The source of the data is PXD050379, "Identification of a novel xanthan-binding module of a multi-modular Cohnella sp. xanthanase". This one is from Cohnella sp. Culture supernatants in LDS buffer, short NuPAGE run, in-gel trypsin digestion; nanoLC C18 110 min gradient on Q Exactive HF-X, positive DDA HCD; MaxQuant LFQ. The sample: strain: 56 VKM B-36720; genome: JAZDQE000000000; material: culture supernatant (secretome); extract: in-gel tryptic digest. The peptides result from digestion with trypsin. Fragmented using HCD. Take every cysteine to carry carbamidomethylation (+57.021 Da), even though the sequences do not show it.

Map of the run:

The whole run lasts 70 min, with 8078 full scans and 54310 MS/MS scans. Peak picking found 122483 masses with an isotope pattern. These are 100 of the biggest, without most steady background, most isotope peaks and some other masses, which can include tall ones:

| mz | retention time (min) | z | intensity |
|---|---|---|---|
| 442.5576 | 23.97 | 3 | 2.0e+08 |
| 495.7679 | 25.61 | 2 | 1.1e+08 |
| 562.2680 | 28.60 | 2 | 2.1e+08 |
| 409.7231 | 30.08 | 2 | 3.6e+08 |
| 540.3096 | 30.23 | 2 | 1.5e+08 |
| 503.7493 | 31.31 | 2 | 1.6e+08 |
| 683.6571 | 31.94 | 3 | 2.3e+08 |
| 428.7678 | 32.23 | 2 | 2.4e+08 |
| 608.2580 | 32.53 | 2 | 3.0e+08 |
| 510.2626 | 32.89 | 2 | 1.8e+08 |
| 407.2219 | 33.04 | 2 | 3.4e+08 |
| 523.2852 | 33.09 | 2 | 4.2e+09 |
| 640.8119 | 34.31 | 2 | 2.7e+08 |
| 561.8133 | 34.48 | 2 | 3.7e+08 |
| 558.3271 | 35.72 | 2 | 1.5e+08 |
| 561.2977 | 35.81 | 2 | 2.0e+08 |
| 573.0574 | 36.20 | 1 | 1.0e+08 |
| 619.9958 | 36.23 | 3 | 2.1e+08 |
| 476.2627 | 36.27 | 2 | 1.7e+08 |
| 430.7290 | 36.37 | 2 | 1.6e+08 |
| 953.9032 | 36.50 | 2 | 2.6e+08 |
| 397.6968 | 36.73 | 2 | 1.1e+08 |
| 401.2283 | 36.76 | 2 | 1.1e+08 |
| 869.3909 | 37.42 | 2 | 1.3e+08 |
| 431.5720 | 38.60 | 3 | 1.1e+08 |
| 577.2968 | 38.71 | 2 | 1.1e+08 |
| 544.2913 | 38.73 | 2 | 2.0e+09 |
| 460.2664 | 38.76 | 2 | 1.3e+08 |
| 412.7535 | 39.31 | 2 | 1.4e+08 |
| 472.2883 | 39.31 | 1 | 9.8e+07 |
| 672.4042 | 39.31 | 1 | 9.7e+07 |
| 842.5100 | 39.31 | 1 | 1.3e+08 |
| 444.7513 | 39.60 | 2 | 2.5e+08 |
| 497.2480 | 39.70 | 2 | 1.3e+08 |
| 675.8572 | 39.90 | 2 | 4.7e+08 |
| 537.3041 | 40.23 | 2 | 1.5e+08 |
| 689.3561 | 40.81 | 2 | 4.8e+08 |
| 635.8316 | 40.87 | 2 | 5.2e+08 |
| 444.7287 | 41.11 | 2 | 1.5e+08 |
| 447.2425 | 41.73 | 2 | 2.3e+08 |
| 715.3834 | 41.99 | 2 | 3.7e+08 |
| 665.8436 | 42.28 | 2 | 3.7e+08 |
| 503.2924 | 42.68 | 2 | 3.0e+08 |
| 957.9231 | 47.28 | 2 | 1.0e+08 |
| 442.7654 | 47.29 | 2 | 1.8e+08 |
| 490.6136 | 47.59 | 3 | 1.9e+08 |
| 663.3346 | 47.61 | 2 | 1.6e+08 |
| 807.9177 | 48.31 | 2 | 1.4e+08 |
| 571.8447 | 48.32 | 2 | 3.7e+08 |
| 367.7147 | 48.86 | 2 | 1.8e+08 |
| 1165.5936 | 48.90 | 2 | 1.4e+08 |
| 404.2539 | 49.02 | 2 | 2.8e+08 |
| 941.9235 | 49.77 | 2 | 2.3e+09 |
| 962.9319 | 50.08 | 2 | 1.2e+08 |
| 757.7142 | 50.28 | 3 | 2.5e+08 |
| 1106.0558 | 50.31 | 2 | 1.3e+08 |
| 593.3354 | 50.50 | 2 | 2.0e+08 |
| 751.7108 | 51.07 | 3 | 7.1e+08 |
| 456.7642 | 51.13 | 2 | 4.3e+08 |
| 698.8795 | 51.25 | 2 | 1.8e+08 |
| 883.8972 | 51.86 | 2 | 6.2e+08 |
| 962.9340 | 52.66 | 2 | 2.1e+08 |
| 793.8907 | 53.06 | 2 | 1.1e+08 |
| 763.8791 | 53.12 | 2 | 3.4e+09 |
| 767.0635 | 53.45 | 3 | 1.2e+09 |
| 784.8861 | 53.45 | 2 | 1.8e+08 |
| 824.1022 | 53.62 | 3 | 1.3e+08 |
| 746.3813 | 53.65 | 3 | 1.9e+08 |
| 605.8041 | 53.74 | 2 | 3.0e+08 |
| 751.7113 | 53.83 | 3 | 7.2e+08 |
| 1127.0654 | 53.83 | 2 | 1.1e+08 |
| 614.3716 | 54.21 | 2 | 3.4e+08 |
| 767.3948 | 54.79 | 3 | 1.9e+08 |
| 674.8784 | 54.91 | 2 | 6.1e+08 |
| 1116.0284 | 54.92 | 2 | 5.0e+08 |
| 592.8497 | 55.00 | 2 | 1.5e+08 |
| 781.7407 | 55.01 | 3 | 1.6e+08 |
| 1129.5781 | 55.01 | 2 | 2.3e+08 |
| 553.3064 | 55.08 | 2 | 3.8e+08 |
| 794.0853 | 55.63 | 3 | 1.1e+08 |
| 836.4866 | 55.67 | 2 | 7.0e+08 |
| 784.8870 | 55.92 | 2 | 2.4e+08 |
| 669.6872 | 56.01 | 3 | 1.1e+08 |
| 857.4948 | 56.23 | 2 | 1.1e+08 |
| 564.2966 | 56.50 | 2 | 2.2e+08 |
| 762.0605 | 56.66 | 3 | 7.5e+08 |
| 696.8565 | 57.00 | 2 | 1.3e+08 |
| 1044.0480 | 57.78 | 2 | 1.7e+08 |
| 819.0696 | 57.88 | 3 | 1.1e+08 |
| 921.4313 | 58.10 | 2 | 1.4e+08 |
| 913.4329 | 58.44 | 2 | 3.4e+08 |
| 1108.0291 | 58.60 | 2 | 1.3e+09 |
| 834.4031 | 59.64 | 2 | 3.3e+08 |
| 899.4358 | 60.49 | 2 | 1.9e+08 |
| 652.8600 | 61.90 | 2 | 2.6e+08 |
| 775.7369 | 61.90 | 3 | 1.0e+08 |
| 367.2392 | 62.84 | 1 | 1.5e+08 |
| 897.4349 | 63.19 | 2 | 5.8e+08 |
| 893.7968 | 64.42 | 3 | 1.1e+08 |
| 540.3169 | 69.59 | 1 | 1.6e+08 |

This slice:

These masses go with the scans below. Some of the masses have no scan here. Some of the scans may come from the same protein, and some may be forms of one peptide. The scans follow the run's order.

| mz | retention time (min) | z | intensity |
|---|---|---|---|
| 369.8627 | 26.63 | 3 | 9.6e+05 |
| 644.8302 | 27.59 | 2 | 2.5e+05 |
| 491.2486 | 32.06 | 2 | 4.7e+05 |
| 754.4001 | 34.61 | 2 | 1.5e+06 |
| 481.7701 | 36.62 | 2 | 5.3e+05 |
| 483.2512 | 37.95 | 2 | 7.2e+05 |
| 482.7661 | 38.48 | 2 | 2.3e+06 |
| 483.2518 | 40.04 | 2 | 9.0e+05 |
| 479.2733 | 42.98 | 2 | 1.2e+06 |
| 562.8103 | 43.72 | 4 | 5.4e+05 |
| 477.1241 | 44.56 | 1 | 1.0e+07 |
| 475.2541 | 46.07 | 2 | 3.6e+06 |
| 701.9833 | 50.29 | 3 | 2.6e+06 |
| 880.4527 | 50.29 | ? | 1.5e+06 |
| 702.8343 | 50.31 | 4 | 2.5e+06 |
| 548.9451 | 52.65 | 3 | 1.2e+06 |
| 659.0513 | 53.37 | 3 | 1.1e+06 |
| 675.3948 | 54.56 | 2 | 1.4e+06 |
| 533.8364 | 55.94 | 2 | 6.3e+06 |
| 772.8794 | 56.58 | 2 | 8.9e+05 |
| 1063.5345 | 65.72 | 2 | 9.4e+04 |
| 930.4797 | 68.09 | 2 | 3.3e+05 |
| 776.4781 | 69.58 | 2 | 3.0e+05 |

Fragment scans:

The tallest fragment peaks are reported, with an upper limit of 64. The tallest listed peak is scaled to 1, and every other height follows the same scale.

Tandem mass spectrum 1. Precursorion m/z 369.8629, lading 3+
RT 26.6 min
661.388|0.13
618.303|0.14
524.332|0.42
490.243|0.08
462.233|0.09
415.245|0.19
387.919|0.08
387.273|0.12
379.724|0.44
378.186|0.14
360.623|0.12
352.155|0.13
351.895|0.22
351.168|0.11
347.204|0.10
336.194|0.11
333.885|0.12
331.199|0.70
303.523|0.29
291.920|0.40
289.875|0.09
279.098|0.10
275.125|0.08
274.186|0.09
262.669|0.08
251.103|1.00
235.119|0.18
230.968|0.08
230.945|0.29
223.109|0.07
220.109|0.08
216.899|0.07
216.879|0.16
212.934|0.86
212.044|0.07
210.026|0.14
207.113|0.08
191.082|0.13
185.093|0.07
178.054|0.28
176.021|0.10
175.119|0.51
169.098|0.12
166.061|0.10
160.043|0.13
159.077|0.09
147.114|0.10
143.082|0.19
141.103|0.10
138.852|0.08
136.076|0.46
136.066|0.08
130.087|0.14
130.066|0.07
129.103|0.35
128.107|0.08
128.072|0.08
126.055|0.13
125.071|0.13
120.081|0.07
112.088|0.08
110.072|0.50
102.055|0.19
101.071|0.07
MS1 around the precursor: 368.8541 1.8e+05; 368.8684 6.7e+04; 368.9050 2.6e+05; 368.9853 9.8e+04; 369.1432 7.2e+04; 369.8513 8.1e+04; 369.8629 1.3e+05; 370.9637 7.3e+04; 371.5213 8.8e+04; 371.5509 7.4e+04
Interpreted peaks: 110.07 -> imm H | 112.09 -> imm R-NH3 | 136.08 -> imm Y | 141.10 -> int AP-CO | 169.10 -> int AP | 175.12 -> y1 | 235.12 -> int PH | 251.10 -> a2 | 262.67 -> y4 2+ | 274.19 -> y2 | 275.13 -> int HH | 279.10 -> b2 | 331.20 -> y5 2+ | 352.16 -> b6-H2O 2+ | 379.72 -> y6 2+ | 387.27 -> y3 | 415.25 -> y7 2+ | 524.33 -> y4 | 661.39 -> y5
Proposed peptide: DYAPHHIVR 0.99
Source protein: Arginine--tRNA ligase (argS, A0ABT6TPU2, Cohnella hashimotonis)

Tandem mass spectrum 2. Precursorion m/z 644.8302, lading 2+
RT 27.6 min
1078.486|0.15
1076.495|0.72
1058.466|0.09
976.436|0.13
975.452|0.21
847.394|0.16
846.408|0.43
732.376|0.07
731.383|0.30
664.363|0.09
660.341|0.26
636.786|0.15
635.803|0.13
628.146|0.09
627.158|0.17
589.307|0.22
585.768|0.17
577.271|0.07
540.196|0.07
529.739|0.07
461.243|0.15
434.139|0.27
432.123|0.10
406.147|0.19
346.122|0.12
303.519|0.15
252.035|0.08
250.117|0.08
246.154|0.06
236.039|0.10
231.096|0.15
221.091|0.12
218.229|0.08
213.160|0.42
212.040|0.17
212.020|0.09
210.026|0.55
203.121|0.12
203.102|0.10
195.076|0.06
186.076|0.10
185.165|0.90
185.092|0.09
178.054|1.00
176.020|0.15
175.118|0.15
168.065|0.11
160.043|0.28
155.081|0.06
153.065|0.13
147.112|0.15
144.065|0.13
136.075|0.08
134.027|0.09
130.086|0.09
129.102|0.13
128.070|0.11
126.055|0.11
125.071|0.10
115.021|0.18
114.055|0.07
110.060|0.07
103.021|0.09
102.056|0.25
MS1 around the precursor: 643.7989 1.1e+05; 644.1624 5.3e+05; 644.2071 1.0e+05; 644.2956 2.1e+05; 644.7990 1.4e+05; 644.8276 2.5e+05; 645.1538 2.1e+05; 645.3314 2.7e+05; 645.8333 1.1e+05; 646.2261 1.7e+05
Interpreted peaks: 102.06 -> imm E | 175.12 -> y1 | 185.17 -> a2 | 213.16 -> b2 | 246.15 -> y2 | 346.12 -> int TED | 461.24 -> y4 | 529.74 -> y10-H2O 2+ | 589.31 -> y5 | 660.34 -> y6 | 731.38 -> y7 | 846.41 -> y8 | 975.45 -> y9 | 1076.50 -> y10
Proposed peptide: VITEDAAQSQAR 0.99
Source protein: Arginine--tRNA ligase (argS, A0ABT6TPU2, Cohnella hashimotonis)

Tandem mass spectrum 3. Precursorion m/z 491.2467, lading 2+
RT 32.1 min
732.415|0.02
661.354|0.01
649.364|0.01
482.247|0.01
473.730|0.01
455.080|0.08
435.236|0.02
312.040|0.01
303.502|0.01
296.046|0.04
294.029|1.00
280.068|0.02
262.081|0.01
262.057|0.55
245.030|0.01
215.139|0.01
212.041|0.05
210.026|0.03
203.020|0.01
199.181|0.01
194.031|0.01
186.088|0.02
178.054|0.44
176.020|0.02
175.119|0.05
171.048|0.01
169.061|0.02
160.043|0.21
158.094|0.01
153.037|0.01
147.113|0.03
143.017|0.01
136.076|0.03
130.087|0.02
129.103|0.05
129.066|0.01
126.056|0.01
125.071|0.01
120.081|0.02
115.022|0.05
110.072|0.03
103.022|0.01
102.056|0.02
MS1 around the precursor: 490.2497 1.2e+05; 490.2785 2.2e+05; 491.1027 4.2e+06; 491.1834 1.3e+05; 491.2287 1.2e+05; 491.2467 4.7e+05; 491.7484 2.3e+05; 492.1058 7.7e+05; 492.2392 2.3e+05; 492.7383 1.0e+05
Interpreted peaks: 158.09 -> a2 | 169.06 -> b2-NH3 | 175.12 -> y1 | 186.09 -> b2 | 435.24 -> y3 | 482.25 -> prec-H2O 2+ | 649.36 -> y5
Proposed peptide: GQM(+15.99)TILM(+15.99)R 0.90
Source protein: DinB family protein (KB449_02145, A0ABT6TD17, Cohnella hashimotonis)

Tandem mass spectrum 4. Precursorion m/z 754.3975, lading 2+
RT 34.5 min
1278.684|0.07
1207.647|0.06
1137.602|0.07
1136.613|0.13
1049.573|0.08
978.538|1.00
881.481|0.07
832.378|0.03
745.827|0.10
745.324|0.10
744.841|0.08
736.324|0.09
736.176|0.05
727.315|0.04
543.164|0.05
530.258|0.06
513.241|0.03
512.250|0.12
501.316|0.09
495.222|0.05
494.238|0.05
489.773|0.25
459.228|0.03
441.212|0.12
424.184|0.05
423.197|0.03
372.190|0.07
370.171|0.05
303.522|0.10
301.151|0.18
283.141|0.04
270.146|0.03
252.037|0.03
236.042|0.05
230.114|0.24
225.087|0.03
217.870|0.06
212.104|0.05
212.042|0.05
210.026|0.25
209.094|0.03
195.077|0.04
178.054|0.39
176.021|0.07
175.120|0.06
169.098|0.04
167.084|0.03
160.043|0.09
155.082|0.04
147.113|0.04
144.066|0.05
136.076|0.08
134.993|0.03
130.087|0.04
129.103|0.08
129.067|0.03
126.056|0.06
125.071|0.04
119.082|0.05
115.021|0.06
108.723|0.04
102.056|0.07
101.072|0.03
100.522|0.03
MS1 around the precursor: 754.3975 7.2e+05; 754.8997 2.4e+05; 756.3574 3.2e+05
Interpreted peaks: no ion series assigned
Proposed peptide: none found

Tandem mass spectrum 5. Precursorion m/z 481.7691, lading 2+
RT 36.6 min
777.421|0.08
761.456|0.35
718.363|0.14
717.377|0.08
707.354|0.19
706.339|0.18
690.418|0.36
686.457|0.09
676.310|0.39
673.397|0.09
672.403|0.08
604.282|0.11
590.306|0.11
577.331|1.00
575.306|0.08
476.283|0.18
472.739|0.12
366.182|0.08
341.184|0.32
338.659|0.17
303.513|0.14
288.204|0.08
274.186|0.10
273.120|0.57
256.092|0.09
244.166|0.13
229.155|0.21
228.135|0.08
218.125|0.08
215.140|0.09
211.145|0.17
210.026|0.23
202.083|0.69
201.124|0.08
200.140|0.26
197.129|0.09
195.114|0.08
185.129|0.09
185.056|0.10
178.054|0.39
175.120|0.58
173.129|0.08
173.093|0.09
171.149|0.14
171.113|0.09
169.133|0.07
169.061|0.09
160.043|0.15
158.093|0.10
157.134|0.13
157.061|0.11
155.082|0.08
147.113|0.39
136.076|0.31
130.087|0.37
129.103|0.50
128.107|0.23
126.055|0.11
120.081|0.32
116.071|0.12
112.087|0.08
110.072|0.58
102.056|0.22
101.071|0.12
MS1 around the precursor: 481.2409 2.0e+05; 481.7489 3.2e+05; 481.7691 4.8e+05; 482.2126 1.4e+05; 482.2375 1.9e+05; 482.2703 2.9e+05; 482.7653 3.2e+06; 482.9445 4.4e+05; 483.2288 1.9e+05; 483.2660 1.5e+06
Interpreted peaks: 112.09 -> imm R-NH3 | 158.09 -> y1-NH3 | 175.12 -> y1 | 185.06 -> b2-NH3 | 202.08 -> b2 | 256.09 -> b3-NH3 | 273.12 -> b3 | 288.20 -> y2 | 476.28 -> y4 | 577.33 -> y5 | 672.40 -> y6-H2O | 690.42 -> y6 | 761.46 -> y7
Proposed peptide: SNAITSTLR 0.95
Source protein: DHA2 family efflux MFS transporter permease subunit (KB449_14985, A0ABT6THF8, Cohnella hashimotonis)

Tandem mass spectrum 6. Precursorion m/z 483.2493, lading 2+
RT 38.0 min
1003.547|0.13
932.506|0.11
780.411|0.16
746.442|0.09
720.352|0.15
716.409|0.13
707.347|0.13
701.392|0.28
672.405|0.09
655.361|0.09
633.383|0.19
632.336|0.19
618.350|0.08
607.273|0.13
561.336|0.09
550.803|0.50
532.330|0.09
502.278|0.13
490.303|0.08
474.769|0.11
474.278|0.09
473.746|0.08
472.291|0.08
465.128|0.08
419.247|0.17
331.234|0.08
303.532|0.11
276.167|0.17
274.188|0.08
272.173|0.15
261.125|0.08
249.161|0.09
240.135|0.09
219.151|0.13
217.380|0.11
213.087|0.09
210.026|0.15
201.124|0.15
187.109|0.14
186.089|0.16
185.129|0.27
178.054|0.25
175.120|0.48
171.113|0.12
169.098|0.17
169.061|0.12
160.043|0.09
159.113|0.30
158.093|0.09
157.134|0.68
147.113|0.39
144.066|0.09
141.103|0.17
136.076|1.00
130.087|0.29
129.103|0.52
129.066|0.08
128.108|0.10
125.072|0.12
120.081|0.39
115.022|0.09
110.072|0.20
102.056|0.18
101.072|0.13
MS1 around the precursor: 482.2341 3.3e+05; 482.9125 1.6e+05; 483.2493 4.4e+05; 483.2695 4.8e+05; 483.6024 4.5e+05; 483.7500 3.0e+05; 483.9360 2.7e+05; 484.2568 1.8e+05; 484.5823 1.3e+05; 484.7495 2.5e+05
Relative to scan 3, this peptide measures about 15.99 Da lighter. The peaks in common include that scan's b2 and y1. Shifted by that mass: that scan's y3 to 419.25, y5 to 633.38.
Interpreted peaks: 101.07 -> imm Q | 158.09 -> a2 | 169.06 -> b2-NH3 | 175.12 -> y1 | 186.09 -> b2 | 419.25 -> y3 | 532.33 -> y4 | 633.38 -> y5 | 780.41 -> y6
Proposed peptide: GQM(+15.99)TILMR 0.90
Source protein: DinB family protein (KB449_02145, A0ABT6TD17, Cohnella hashimotonis)

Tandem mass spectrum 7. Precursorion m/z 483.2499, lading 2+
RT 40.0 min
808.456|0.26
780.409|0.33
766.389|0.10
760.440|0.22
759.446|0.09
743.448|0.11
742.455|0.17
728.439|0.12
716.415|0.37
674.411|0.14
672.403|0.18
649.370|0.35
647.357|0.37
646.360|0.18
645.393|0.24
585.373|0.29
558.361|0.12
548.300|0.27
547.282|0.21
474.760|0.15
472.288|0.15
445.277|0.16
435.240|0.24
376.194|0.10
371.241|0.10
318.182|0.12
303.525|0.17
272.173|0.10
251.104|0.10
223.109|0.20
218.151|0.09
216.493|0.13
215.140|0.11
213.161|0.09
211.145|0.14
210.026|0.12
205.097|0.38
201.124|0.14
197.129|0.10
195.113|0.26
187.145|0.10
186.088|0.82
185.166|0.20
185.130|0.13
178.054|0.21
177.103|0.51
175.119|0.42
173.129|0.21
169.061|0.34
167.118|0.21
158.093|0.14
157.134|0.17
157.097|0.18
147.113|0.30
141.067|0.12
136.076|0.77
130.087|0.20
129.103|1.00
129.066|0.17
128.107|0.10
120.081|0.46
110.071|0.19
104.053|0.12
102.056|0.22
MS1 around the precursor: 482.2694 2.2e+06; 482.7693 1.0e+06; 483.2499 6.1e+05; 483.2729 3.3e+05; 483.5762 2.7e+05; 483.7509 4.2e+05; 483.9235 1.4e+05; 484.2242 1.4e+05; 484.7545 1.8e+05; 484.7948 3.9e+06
The same precursor as scan 6, but 2 min later. A modification may sit on another residue here, which would move the fragments between the two sites. Shared peaks include that scan's b2, y1 and y6.
Interpreted peaks: 104.05 -> imm M | 158.09 -> a2 | 169.06 -> b2-NH3 | 175.12 -> y1 | 186.09 -> b2 | 371.24 -> y3-CH4SO | 435.24 -> y3 | 585.37 -> y5-CH4SO | 649.37 -> y5 | 716.42 -> y6-CH4SO | 780.41 -> y6
Proposed peptide: GQMTILM(+15.99)R 0.95
Source protein: DinB family protein (KB449_02145, A0ABT6TD17, Cohnella hashimotonis)

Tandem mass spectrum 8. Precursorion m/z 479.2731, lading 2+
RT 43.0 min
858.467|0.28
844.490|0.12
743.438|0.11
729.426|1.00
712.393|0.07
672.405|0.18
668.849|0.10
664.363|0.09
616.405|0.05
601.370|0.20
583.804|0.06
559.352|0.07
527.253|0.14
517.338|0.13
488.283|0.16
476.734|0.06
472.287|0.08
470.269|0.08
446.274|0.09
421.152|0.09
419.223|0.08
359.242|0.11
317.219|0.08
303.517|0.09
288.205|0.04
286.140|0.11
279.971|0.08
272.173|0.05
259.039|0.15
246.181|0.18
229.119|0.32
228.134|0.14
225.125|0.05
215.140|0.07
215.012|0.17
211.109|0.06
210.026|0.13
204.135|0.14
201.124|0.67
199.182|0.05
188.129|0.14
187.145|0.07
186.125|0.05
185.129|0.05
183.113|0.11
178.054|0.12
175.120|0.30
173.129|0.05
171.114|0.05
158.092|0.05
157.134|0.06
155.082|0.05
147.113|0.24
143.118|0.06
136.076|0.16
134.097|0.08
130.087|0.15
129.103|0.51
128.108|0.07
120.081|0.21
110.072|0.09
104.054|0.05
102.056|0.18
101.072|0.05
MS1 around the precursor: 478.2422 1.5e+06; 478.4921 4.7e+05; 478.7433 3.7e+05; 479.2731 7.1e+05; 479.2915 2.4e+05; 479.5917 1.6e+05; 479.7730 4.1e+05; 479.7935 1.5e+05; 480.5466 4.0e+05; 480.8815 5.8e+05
Interpreted peaks: 102.06 -> imm E | 157.13 -> int AL-CO | 158.09 -> y1-NH3 | 175.12 -> y1 | 185.13 -> int AL | 201.12 -> a2 | 211.11 -> b2-H2O | 229.12 -> b2 | 286.14 -> b3 | 288.21 -> y2 | 359.24 -> y3 | 488.28 -> y4 | 601.37 -> y5 | 672.41 -> y6 | 712.39 -> y7-NH3 | 729.43 -> y7 | 858.47 -> y8
Proposed peptide: VEGALEALR 0.99
Source protein: Arginine--tRNA ligase (argS, A0ABT6TPU2, Cohnella hashimotonis)

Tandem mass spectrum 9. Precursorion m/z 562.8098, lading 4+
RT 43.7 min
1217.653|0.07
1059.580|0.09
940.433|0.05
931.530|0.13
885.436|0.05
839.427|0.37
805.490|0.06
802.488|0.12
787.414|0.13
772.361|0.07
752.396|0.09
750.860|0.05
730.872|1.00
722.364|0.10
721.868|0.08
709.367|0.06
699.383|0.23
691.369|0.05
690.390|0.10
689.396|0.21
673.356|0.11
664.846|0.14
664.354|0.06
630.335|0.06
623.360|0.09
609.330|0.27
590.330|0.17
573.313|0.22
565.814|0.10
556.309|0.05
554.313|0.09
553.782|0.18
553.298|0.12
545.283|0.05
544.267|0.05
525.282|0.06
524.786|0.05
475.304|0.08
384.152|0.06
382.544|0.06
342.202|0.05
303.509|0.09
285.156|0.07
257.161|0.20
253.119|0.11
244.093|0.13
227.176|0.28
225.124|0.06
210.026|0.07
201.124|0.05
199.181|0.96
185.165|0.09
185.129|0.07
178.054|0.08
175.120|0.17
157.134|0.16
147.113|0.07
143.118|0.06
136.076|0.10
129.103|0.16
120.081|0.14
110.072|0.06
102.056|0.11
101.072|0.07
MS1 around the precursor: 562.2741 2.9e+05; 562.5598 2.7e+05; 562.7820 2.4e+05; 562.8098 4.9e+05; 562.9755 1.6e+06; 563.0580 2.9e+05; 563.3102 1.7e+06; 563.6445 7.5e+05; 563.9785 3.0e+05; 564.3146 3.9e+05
Interpreted peaks: 101.07 -> imm Q | 102.06 -> imm E | 110.07 -> imm H | 120.08 -> imm F | 175.12 -> y1 | 382.54 -> y11 3+ | 524.79 -> y10 2+ | 573.31 -> y11 2+ | 630.34 -> y12 2+ | 673.36 -> y6-NH3 | 690.39 -> y6 | 709.37 -> y14 2+ | 839.43 -> b16-NH3 2+
Proposed peptide: KVQVEFVSANPTGSLHLGHAR via the M+1 peak 0.85
Source protein: Arginine--tRNA ligase (argS, A0ABT6TPU2, Cohnella hashimotonis)

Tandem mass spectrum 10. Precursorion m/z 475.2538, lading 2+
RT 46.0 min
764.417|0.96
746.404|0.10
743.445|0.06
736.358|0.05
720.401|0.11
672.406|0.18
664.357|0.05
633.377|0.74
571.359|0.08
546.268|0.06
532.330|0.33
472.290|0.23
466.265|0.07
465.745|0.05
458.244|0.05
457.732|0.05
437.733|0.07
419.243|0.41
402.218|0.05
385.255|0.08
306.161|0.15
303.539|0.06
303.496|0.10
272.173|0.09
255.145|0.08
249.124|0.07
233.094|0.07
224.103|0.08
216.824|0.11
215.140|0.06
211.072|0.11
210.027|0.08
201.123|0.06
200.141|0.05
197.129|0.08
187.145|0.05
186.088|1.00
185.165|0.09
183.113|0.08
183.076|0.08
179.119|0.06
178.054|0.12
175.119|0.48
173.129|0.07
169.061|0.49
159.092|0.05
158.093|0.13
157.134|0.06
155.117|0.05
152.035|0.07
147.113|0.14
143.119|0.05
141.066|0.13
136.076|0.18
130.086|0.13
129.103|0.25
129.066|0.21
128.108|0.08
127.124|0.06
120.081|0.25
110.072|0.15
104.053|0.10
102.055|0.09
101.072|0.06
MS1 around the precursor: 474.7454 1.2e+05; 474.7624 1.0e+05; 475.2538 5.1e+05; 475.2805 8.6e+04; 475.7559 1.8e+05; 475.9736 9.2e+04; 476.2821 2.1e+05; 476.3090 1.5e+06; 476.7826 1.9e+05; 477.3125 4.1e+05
Against scan 6, this peptide measures about 15.99 Da lighter. Recurring here: scan 6's b2, y1, y3, y4 and y5. Moved by the same mass: that scan's y6 to 764.42.
Interpreted peaks: 101.07 -> imm Q | 104.05 -> imm M | 158.09 -> a2 | 169.06 -> b2-NH3 | 175.12 -> y1 | 186.09 -> b2 | 187.15 -> int TI-CO | 197.13 -> int TI-H2O | 215.14 -> int TI | 233.09 -> int MT | 306.16 -> y2 | 402.22 -> y3-NH3 | 419.24 -> y3 | 437.73 -> y7-H2O 2+ | 532.33 -> y4 | 633.38 -> y5 | 746.40 -> y6-H2O | 764.42 -> y6
Proposed peptide: GQMTILMR 0.99
Source protein: DinB family protein (KB449_02145, A0ABT6TD17, Cohnella hashimotonis)

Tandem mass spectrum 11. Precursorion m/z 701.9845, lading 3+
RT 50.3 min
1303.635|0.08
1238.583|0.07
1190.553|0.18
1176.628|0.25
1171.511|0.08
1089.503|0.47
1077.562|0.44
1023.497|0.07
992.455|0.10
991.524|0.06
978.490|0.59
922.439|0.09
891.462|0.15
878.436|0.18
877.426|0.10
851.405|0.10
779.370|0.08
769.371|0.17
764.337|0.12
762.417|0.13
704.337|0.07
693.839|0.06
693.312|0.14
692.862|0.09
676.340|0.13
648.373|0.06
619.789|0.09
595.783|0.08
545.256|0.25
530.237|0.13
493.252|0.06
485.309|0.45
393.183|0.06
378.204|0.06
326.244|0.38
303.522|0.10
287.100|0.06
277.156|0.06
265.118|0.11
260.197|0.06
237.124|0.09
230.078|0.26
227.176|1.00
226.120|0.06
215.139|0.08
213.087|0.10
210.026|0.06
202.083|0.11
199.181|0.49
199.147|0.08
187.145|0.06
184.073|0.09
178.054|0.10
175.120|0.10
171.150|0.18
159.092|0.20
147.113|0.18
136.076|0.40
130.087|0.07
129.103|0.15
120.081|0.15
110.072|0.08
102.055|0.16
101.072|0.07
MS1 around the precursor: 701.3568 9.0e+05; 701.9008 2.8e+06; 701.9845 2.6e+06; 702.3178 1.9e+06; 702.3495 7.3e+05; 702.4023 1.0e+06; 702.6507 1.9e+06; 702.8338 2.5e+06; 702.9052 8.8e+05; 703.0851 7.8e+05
Interpreted peaks: 110.07 -> imm H | 129.10 -> y1-H2O | 130.09 -> y1-NH3 | 136.08 -> imm Y | 147.11 -> y1 | 202.08 -> a2 | 230.08 -> b2 | 287.10 -> b3 | 378.20 -> int TYL | 393.18 -> y3 | 530.24 -> y4 | 545.26 -> y9 2+ | 595.78 -> y10 2+ | 693.31 -> y5 | 764.34 -> y6 | 877.43 -> y7 | 992.46 -> y8 | 1089.50 -> y9 | 1190.55 -> y10 | 1303.64 -> y11
Proposed peptide: NDGSYTYLTPDIAYHMDK 0.99
Source protein: Arginine--tRNA ligase (argS, A0ABT6TPU2, Cohnella hashimotonis)

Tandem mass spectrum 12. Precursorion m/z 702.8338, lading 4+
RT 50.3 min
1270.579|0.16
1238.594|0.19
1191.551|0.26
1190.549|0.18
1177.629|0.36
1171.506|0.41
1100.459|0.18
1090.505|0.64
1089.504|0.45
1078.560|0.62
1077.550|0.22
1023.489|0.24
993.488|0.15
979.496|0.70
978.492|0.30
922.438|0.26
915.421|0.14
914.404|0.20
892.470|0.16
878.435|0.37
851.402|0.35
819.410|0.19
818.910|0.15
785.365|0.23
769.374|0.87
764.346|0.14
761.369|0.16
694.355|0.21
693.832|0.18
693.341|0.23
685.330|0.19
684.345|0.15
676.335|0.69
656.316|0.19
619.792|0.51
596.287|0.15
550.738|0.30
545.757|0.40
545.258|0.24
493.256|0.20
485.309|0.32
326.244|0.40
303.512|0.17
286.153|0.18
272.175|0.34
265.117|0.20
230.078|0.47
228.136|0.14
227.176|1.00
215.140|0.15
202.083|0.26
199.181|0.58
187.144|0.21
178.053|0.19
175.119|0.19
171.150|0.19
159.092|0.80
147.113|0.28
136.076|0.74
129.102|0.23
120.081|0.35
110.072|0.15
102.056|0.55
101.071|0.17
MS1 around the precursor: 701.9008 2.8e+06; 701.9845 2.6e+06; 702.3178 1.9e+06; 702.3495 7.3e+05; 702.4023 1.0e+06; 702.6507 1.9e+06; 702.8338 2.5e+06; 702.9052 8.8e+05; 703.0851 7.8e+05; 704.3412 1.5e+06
Interpreted peaks: 101.07 -> imm Q | 102.06 -> imm E | 110.07 -> imm H | 120.08 -> imm F | 136.08 -> imm Y | 159.09 -> imm W | 175.12 -> y1 | 228.14 -> int GAV | 493.26 -> b5 | 550.74 -> b10 2+ | 619.79 -> y11 2+ | 656.32 -> b6 | 676.34 -> y12 2+ | 769.37 -> y13 2+ | 785.37 -> b7 | 818.91 -> y14 2+ | 819.41 -> y14 2+ isotope | 851.40 -> y7 | 914.40 -> b8 | 922.44 -> y8 | 1023.49 -> y9 | 1100.46 -> b10 | 1171.51 -> b11 | 1238.59 -> y11 | 1270.58 -> b12
Proposed peptide: AQGHVYEEEGAVWLNTTAFGDDKNR via the M+1 peak 0.99
Source protein: Arginine--tRNA ligase (argS, A0ABT6TPU2, Cohnella hashimotonis)

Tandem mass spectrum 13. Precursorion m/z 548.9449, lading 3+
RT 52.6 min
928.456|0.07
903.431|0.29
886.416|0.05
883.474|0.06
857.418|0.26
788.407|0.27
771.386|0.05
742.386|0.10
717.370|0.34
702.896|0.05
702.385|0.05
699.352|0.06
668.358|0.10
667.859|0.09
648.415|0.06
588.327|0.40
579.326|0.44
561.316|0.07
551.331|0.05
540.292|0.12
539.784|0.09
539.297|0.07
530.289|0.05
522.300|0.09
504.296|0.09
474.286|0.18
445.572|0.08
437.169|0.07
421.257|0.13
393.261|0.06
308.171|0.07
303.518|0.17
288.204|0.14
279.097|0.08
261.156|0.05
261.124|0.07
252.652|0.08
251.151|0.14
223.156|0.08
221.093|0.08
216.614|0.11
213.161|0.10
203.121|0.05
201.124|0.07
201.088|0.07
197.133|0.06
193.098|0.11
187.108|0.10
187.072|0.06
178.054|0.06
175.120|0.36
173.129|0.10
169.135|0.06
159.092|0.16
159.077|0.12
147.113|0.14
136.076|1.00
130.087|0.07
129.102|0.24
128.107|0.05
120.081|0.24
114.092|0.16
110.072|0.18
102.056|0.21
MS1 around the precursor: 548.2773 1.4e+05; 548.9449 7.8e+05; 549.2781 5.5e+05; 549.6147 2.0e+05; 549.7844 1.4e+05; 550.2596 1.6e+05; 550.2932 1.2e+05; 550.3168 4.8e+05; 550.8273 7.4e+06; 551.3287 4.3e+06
Interpreted peaks: 102.06 -> imm E | 110.07 -> imm H | 136.08 -> imm Y | 159.08 -> int TG | 159.09 -> imm W | 175.12 -> y1 | 187.07 -> int DA | 193.10 -> int GY-CO | 201.09 -> int AE | 221.09 -> int GY | 223.16 -> a2 | 251.15 -> b2 | 252.65 -> b5-H2O 2+ | 279.10 -> int YD | 288.20 -> y2 | 308.17 -> b3 | 393.26 -> a4 | 421.26 -> b4 | 437.17 -> int TGYD | 474.29 -> y3 | 504.30 -> b5-H2O | 522.30 -> b5 | 551.33 -> a6 | 561.32 -> b6-H2O | 579.33 -> b6 | 588.33 -> y4 | 717.37 -> y5 | 742.39 -> b7 | 771.39 -> y6-NH3 | 788.41 -> y6 | 857.42 -> b8 | 903.43 -> y7 | 928.46 -> b9
Proposed peptide: HLGITGYDAENWLR 0.99
Source protein: Aminotransferase class V-fold PLP-dependent enzyme (KB449_16020, A0ABT6TI26, Cohnella hashimotonis)

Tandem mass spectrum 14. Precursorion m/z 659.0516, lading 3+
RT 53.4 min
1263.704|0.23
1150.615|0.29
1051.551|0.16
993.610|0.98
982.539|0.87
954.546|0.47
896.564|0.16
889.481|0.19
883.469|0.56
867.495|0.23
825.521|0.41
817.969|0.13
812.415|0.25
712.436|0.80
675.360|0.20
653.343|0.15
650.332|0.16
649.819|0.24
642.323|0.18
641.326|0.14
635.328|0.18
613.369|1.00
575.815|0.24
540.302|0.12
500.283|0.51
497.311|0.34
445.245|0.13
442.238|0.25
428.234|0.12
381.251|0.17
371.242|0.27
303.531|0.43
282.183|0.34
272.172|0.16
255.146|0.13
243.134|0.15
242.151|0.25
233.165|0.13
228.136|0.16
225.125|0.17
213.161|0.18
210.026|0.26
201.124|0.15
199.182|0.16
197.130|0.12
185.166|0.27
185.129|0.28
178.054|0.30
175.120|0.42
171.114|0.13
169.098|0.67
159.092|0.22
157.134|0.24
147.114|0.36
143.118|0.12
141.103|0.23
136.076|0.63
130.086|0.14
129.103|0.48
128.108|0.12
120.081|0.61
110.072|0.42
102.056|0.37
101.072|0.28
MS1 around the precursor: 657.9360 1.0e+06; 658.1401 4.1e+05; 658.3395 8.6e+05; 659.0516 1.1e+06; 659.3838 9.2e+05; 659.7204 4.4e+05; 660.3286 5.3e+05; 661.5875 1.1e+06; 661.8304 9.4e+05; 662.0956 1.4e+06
Interpreted peaks: no ion series assigned
Proposed peptide: unidentified

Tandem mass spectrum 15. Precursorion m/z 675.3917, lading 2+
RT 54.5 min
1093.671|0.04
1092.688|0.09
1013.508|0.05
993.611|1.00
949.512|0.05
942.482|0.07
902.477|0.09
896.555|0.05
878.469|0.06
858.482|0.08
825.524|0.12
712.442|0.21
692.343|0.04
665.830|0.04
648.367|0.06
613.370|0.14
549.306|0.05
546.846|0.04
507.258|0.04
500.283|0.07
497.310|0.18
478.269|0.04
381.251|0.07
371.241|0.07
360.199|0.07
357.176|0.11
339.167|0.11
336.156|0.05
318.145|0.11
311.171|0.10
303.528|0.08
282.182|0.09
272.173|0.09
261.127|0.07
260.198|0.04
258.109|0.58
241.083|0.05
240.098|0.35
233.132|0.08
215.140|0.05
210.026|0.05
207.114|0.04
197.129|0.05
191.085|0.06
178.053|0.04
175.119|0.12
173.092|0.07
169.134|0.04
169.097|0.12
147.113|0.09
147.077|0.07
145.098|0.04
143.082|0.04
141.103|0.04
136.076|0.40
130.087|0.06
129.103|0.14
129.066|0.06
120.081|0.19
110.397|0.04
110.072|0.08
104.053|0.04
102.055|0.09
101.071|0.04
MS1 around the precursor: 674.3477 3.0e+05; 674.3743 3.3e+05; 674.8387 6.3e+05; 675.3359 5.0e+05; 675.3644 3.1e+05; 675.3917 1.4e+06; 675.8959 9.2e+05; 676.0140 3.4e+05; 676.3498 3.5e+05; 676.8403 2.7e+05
Interpreted peaks: 101.07 -> imm Q | 102.06 -> a1 | 141.10 -> int PA-CO | 169.10 -> int PA | 169.13 -> int VP-CO | 175.12 -> y1 | 197.13 -> int VP | 240.10 -> b2-H2O | 241.08 -> b2-NH3 | 258.11 -> b2 | 272.17 -> y2 | 282.18 -> int PAI | 339.17 -> b3-H2O | 357.18 -> b3 | 371.24 -> y3 | 381.25 -> int VPAI | 497.31 -> y9 2+ | 500.28 -> y4 | 507.26 -> b5-H2O | 546.85 -> y10 2+ | 613.37 -> y5 | 712.44 -> y6 | 825.52 -> y7 | 896.56 -> y8 | 993.61 -> y9 | 1092.69 -> y10
Proposed peptide: EQVPAIVIEVPR 0.90
Source protein: Arginine--tRNA ligase (argS, A0ABT6TPU2, Cohnella hashimotonis)

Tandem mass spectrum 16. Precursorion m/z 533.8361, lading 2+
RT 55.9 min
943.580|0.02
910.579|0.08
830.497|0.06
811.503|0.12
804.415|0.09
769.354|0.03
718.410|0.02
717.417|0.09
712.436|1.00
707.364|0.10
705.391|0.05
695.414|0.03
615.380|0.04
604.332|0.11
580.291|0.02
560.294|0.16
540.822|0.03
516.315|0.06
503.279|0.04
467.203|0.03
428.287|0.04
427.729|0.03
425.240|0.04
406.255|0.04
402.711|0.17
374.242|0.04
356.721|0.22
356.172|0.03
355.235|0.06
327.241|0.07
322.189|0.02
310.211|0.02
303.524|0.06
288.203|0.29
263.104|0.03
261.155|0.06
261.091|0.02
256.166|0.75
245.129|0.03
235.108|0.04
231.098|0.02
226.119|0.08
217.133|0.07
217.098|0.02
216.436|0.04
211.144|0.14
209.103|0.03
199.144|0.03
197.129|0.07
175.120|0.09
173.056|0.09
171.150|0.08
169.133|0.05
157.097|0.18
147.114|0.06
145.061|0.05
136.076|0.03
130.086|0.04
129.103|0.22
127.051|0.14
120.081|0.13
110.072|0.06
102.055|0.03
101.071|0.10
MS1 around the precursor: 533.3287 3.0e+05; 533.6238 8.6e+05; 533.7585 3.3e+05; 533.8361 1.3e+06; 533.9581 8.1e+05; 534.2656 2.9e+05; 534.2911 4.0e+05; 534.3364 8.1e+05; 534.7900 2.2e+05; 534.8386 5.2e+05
Interpreted peaks: 129.10 -> a2 | 157.10 -> b2 | 169.13 -> int VP-CO | 171.15 -> int VV-CO | 175.12 -> y1 | 197.13 -> int VP | 199.14 -> int VV | 256.17 -> b3 | 288.20 -> y2 | 310.21 -> int PVI | 327.24 -> a4 | 355.24 -> b4 | 356.72 -> y6 2+ | 406.26 -> y7 2+ | 425.24 -> int PVID | 516.32 -> y4 | 615.38 -> y5 | 695.41 -> y6-NH3 | 712.44 -> y6 | 811.50 -> y7 | 910.58 -> y8
Proposed peptide: GVVVPVIDLR 0.99
Source protein: Chemotaxis protein CheW (KB449_14575, A0ABT6THJ0, Cohnella hashimotonis)
Probably co-isolated: GDQFAHLIITELNK/3 at m/z 533.62, with 147.11 -> y1 | 173.06 -> b2 | 261.16 -> y2 | 374.24 -> y3 | 604.33 -> y5 | 717.42 -> y6 | 830.50 -> y7 | 943.58 -> y8

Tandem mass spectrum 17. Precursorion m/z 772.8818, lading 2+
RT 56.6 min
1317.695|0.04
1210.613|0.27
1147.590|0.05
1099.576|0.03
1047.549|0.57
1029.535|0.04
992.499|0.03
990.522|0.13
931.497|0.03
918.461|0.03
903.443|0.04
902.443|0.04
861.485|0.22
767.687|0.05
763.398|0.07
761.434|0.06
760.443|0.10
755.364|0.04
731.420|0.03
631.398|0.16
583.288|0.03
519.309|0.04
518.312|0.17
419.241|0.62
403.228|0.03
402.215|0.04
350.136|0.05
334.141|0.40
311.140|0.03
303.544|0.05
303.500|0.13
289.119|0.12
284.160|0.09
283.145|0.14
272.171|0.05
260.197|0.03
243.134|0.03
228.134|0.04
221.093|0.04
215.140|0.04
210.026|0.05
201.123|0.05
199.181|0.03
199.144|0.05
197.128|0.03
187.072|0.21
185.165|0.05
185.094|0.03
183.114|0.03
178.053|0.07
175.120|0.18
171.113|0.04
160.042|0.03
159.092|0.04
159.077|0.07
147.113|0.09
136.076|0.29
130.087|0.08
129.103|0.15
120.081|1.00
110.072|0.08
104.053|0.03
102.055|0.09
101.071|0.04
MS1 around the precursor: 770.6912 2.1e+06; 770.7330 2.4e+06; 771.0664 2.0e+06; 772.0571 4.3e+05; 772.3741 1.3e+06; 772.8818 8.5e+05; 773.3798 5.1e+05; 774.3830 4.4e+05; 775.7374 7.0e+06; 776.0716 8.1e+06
Interpreted peaks: 102.06 -> imm E | 120.08 -> imm F | 136.08 -> imm Y | 159.08 -> a2 | 175.12 -> y1 | 187.07 -> b2 | 197.13 -> int VP | 215.14 -> int EI-CO | 221.09 -> int YG | 243.13 -> int EI | 283.15 -> int FY-CO | 311.14 -> int FY | 334.14 -> b3 | 350.14 -> int YGE | 402.22 -> y3-NH3 | 419.24 -> y3 | 518.31 -> y4 | 631.40 -> y5 | 760.44 -> y6 | 861.49 -> y7 | 990.52 -> y8 | 1029.54 -> y9-H2O | 1047.55 -> y9 | 1210.61 -> y10
Proposed peptide: DAFYGETEIVPFR via the M+1 peak 0.99
Source protein: Aminotransferase class V-fold PLP-dependent enzyme (KB449_16020, A0ABT6TI26, Cohnella hashimotonis)

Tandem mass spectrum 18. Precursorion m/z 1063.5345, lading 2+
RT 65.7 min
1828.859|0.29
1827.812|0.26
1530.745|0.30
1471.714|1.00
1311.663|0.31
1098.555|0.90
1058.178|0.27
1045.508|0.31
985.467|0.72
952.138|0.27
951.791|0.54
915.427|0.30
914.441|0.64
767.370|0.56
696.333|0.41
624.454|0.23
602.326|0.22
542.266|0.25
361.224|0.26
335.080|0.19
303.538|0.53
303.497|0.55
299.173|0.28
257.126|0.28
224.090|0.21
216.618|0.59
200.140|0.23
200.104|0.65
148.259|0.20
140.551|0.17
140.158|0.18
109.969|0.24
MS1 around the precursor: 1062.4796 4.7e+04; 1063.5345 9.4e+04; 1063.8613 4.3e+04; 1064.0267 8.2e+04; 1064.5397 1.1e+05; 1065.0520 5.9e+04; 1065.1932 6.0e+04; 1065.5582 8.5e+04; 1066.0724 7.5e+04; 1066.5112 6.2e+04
Interpreted peaks: 200.10 -> b3 | 299.17 -> b4 | 361.22 -> y3 | 542.27 -> b7 | 696.33 -> y6 | 767.37 -> y7 | 914.44 -> y8 | 985.47 -> y9 | 1098.56 -> y10 | 1311.66 -> y12 | 1471.71 -> y13
Proposed peptide: GAAVGDALCNVLAFAGYDVSR 0.90
Source protein: Arginine--tRNA ligase (argS, A0ABT6TPU2, Cohnella hashimotonis)

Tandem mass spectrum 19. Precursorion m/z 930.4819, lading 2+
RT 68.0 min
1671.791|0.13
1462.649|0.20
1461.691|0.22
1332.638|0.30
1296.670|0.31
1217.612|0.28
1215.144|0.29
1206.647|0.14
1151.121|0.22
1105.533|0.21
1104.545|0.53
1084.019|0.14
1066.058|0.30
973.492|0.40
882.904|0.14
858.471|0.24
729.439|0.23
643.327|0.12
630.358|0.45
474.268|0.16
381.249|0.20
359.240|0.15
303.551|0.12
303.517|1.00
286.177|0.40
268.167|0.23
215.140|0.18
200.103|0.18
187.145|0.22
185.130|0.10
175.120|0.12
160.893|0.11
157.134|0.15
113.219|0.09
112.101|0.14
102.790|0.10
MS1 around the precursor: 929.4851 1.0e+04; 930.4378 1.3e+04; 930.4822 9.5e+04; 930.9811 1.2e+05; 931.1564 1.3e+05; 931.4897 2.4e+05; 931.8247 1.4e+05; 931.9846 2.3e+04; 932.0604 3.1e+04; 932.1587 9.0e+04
Interpreted peaks: 157.13 -> a2 | 175.12 -> y1 | 185.13 -> b2 | 187.15 -> int IT-CO | 215.14 -> int IT | 268.17 -> b3-H2O | 286.18 -> b3 | 359.24 -> y3 | 381.25 -> b4-H2O | 474.27 -> y4 | 630.36 -> y6 | 643.33 -> b6 | 729.44 -> y7 | 858.47 -> y8 | 973.49 -> y9 | 1104.55 -> y10 | 1217.61 -> y11 | 1332.64 -> y12 | 1461.69 -> y13
Proposed peptide: AITIEDLMDEVGVDAIR 0.99
Source protein: Arginine--tRNA ligase (argS, A0ABT6TPU2, Cohnella hashimotonis)

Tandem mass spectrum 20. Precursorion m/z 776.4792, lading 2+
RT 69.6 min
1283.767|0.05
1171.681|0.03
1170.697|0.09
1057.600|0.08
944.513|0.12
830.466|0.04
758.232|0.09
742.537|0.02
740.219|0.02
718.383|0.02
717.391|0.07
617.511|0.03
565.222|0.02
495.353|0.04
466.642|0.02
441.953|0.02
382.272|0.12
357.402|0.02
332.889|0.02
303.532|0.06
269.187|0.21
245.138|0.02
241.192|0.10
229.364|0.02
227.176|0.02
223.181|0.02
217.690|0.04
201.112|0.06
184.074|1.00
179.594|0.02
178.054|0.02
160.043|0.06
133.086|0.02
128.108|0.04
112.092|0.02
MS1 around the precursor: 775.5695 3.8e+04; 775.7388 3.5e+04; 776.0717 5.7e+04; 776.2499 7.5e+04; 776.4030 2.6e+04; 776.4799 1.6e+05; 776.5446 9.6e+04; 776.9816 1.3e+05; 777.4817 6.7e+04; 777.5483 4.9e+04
Interpreted peaks: 128.11 -> a1 | 241.19 -> a2 | 269.19 -> b2 | 382.27 -> b3 | 495.35 -> b4 | 717.39 -> y6 | 830.47 -> y7 | 944.51 -> y8 | 1057.60 -> y9 | 1170.70 -> y10 | 1283.77 -> y11
Proposed peptide: (+42.01)-LLILLNLSEVLNR 0.85
Source protein: Chemotaxis protein CheW (KB449_14575, A0ABT6THJ0, Cohnella hashimotonis)

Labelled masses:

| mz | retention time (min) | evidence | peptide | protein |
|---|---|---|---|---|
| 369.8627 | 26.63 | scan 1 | DYAPHHIVR | argS |
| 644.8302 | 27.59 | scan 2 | VITEDAAQSQAR | argS |
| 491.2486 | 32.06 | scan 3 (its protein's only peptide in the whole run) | GQM(+15.99)TILM(+15.99)R | DinB family protein (A0ABT6TD17) (rests on one peptide) |
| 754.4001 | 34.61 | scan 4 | unknown | - |
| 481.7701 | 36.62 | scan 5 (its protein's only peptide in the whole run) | SNAITSTLR | DHA2 family efflux MFS transporter permease subunit (A0ABT6THF8) (rests on one peptide) |
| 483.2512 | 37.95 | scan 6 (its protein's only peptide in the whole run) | GQM(+15.99)TILMR | DinB family protein (A0ABT6TD17) (rests on one peptide) |
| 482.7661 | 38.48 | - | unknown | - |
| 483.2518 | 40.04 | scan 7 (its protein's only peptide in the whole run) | GQMTILM(+15.99)R | DinB family protein (A0ABT6TD17) (rests on one peptide) |
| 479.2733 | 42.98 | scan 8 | VEGALEALR | argS |
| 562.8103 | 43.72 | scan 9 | KVQVEFVSANPTGSLHLGHAR via the M+1 peak | argS |
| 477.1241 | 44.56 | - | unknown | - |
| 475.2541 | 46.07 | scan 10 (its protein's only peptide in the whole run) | GQMTILMR | DinB family protein (A0ABT6TD17) (rests on one peptide) |
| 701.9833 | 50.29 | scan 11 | NDGSYTYLTPDIAYHMDK | argS |
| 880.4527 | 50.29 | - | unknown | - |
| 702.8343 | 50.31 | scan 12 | AQGHVYEEEGAVWLNTTAFGDDKNR via the M+1 peak | argS |
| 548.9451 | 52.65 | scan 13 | HLGITGYDAENWLR | Aminotransferase class V-fold PLP-dependent enzyme (A0ABT6TI26) |
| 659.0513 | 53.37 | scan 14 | unknown | - |
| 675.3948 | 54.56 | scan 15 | EQVPAIVIEVPR | argS |
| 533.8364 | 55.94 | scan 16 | GVVVPVIDLR | Chemotaxis protein CheW (A0ABT6THJ0) |
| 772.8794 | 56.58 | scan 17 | DAFYGETEIVPFR via the M+1 peak | Aminotransferase class V-fold PLP-dependent enzyme (A0ABT6TI26) |
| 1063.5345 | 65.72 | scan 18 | GAAVGDALCNVLAFAGYDVSR | argS |
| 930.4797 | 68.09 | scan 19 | AITIEDLMDEVGVDAIR | argS |
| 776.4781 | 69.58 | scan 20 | (+42.01)-LLILLNLSEVLNR | Chemotaxis protein CheW (A0ABT6THJ0) |

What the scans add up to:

- Scans 1, 2, 8, 9, 11, 12, 15, 18 and 19: 9 peptides of Arginine--tRNA ligase (argS, A0ABT6TPU2, Cohnella hashimotonis). These scans cover residues 28-39, 124-165, 272-305, 310-327, 390-406, 494-502 and 520-531 of its 557 residues.
- Scans 13 and 17: 2 peptides of Aminotransferase class V-fold PLP-dependent enzyme (KB449_16020, A0ABT6TI26, Cohnella hashimotonis). These scans cover residues 331-344 and 411-423 of its 489 residues.
- Scans 16 and 20: 2 peptides of Chemotaxis protein CheW (KB449_14575, A0ABT6THJ0, Cohnella hashimotonis). These scans cover residues 51-60 and 130-142 of its 153 residues.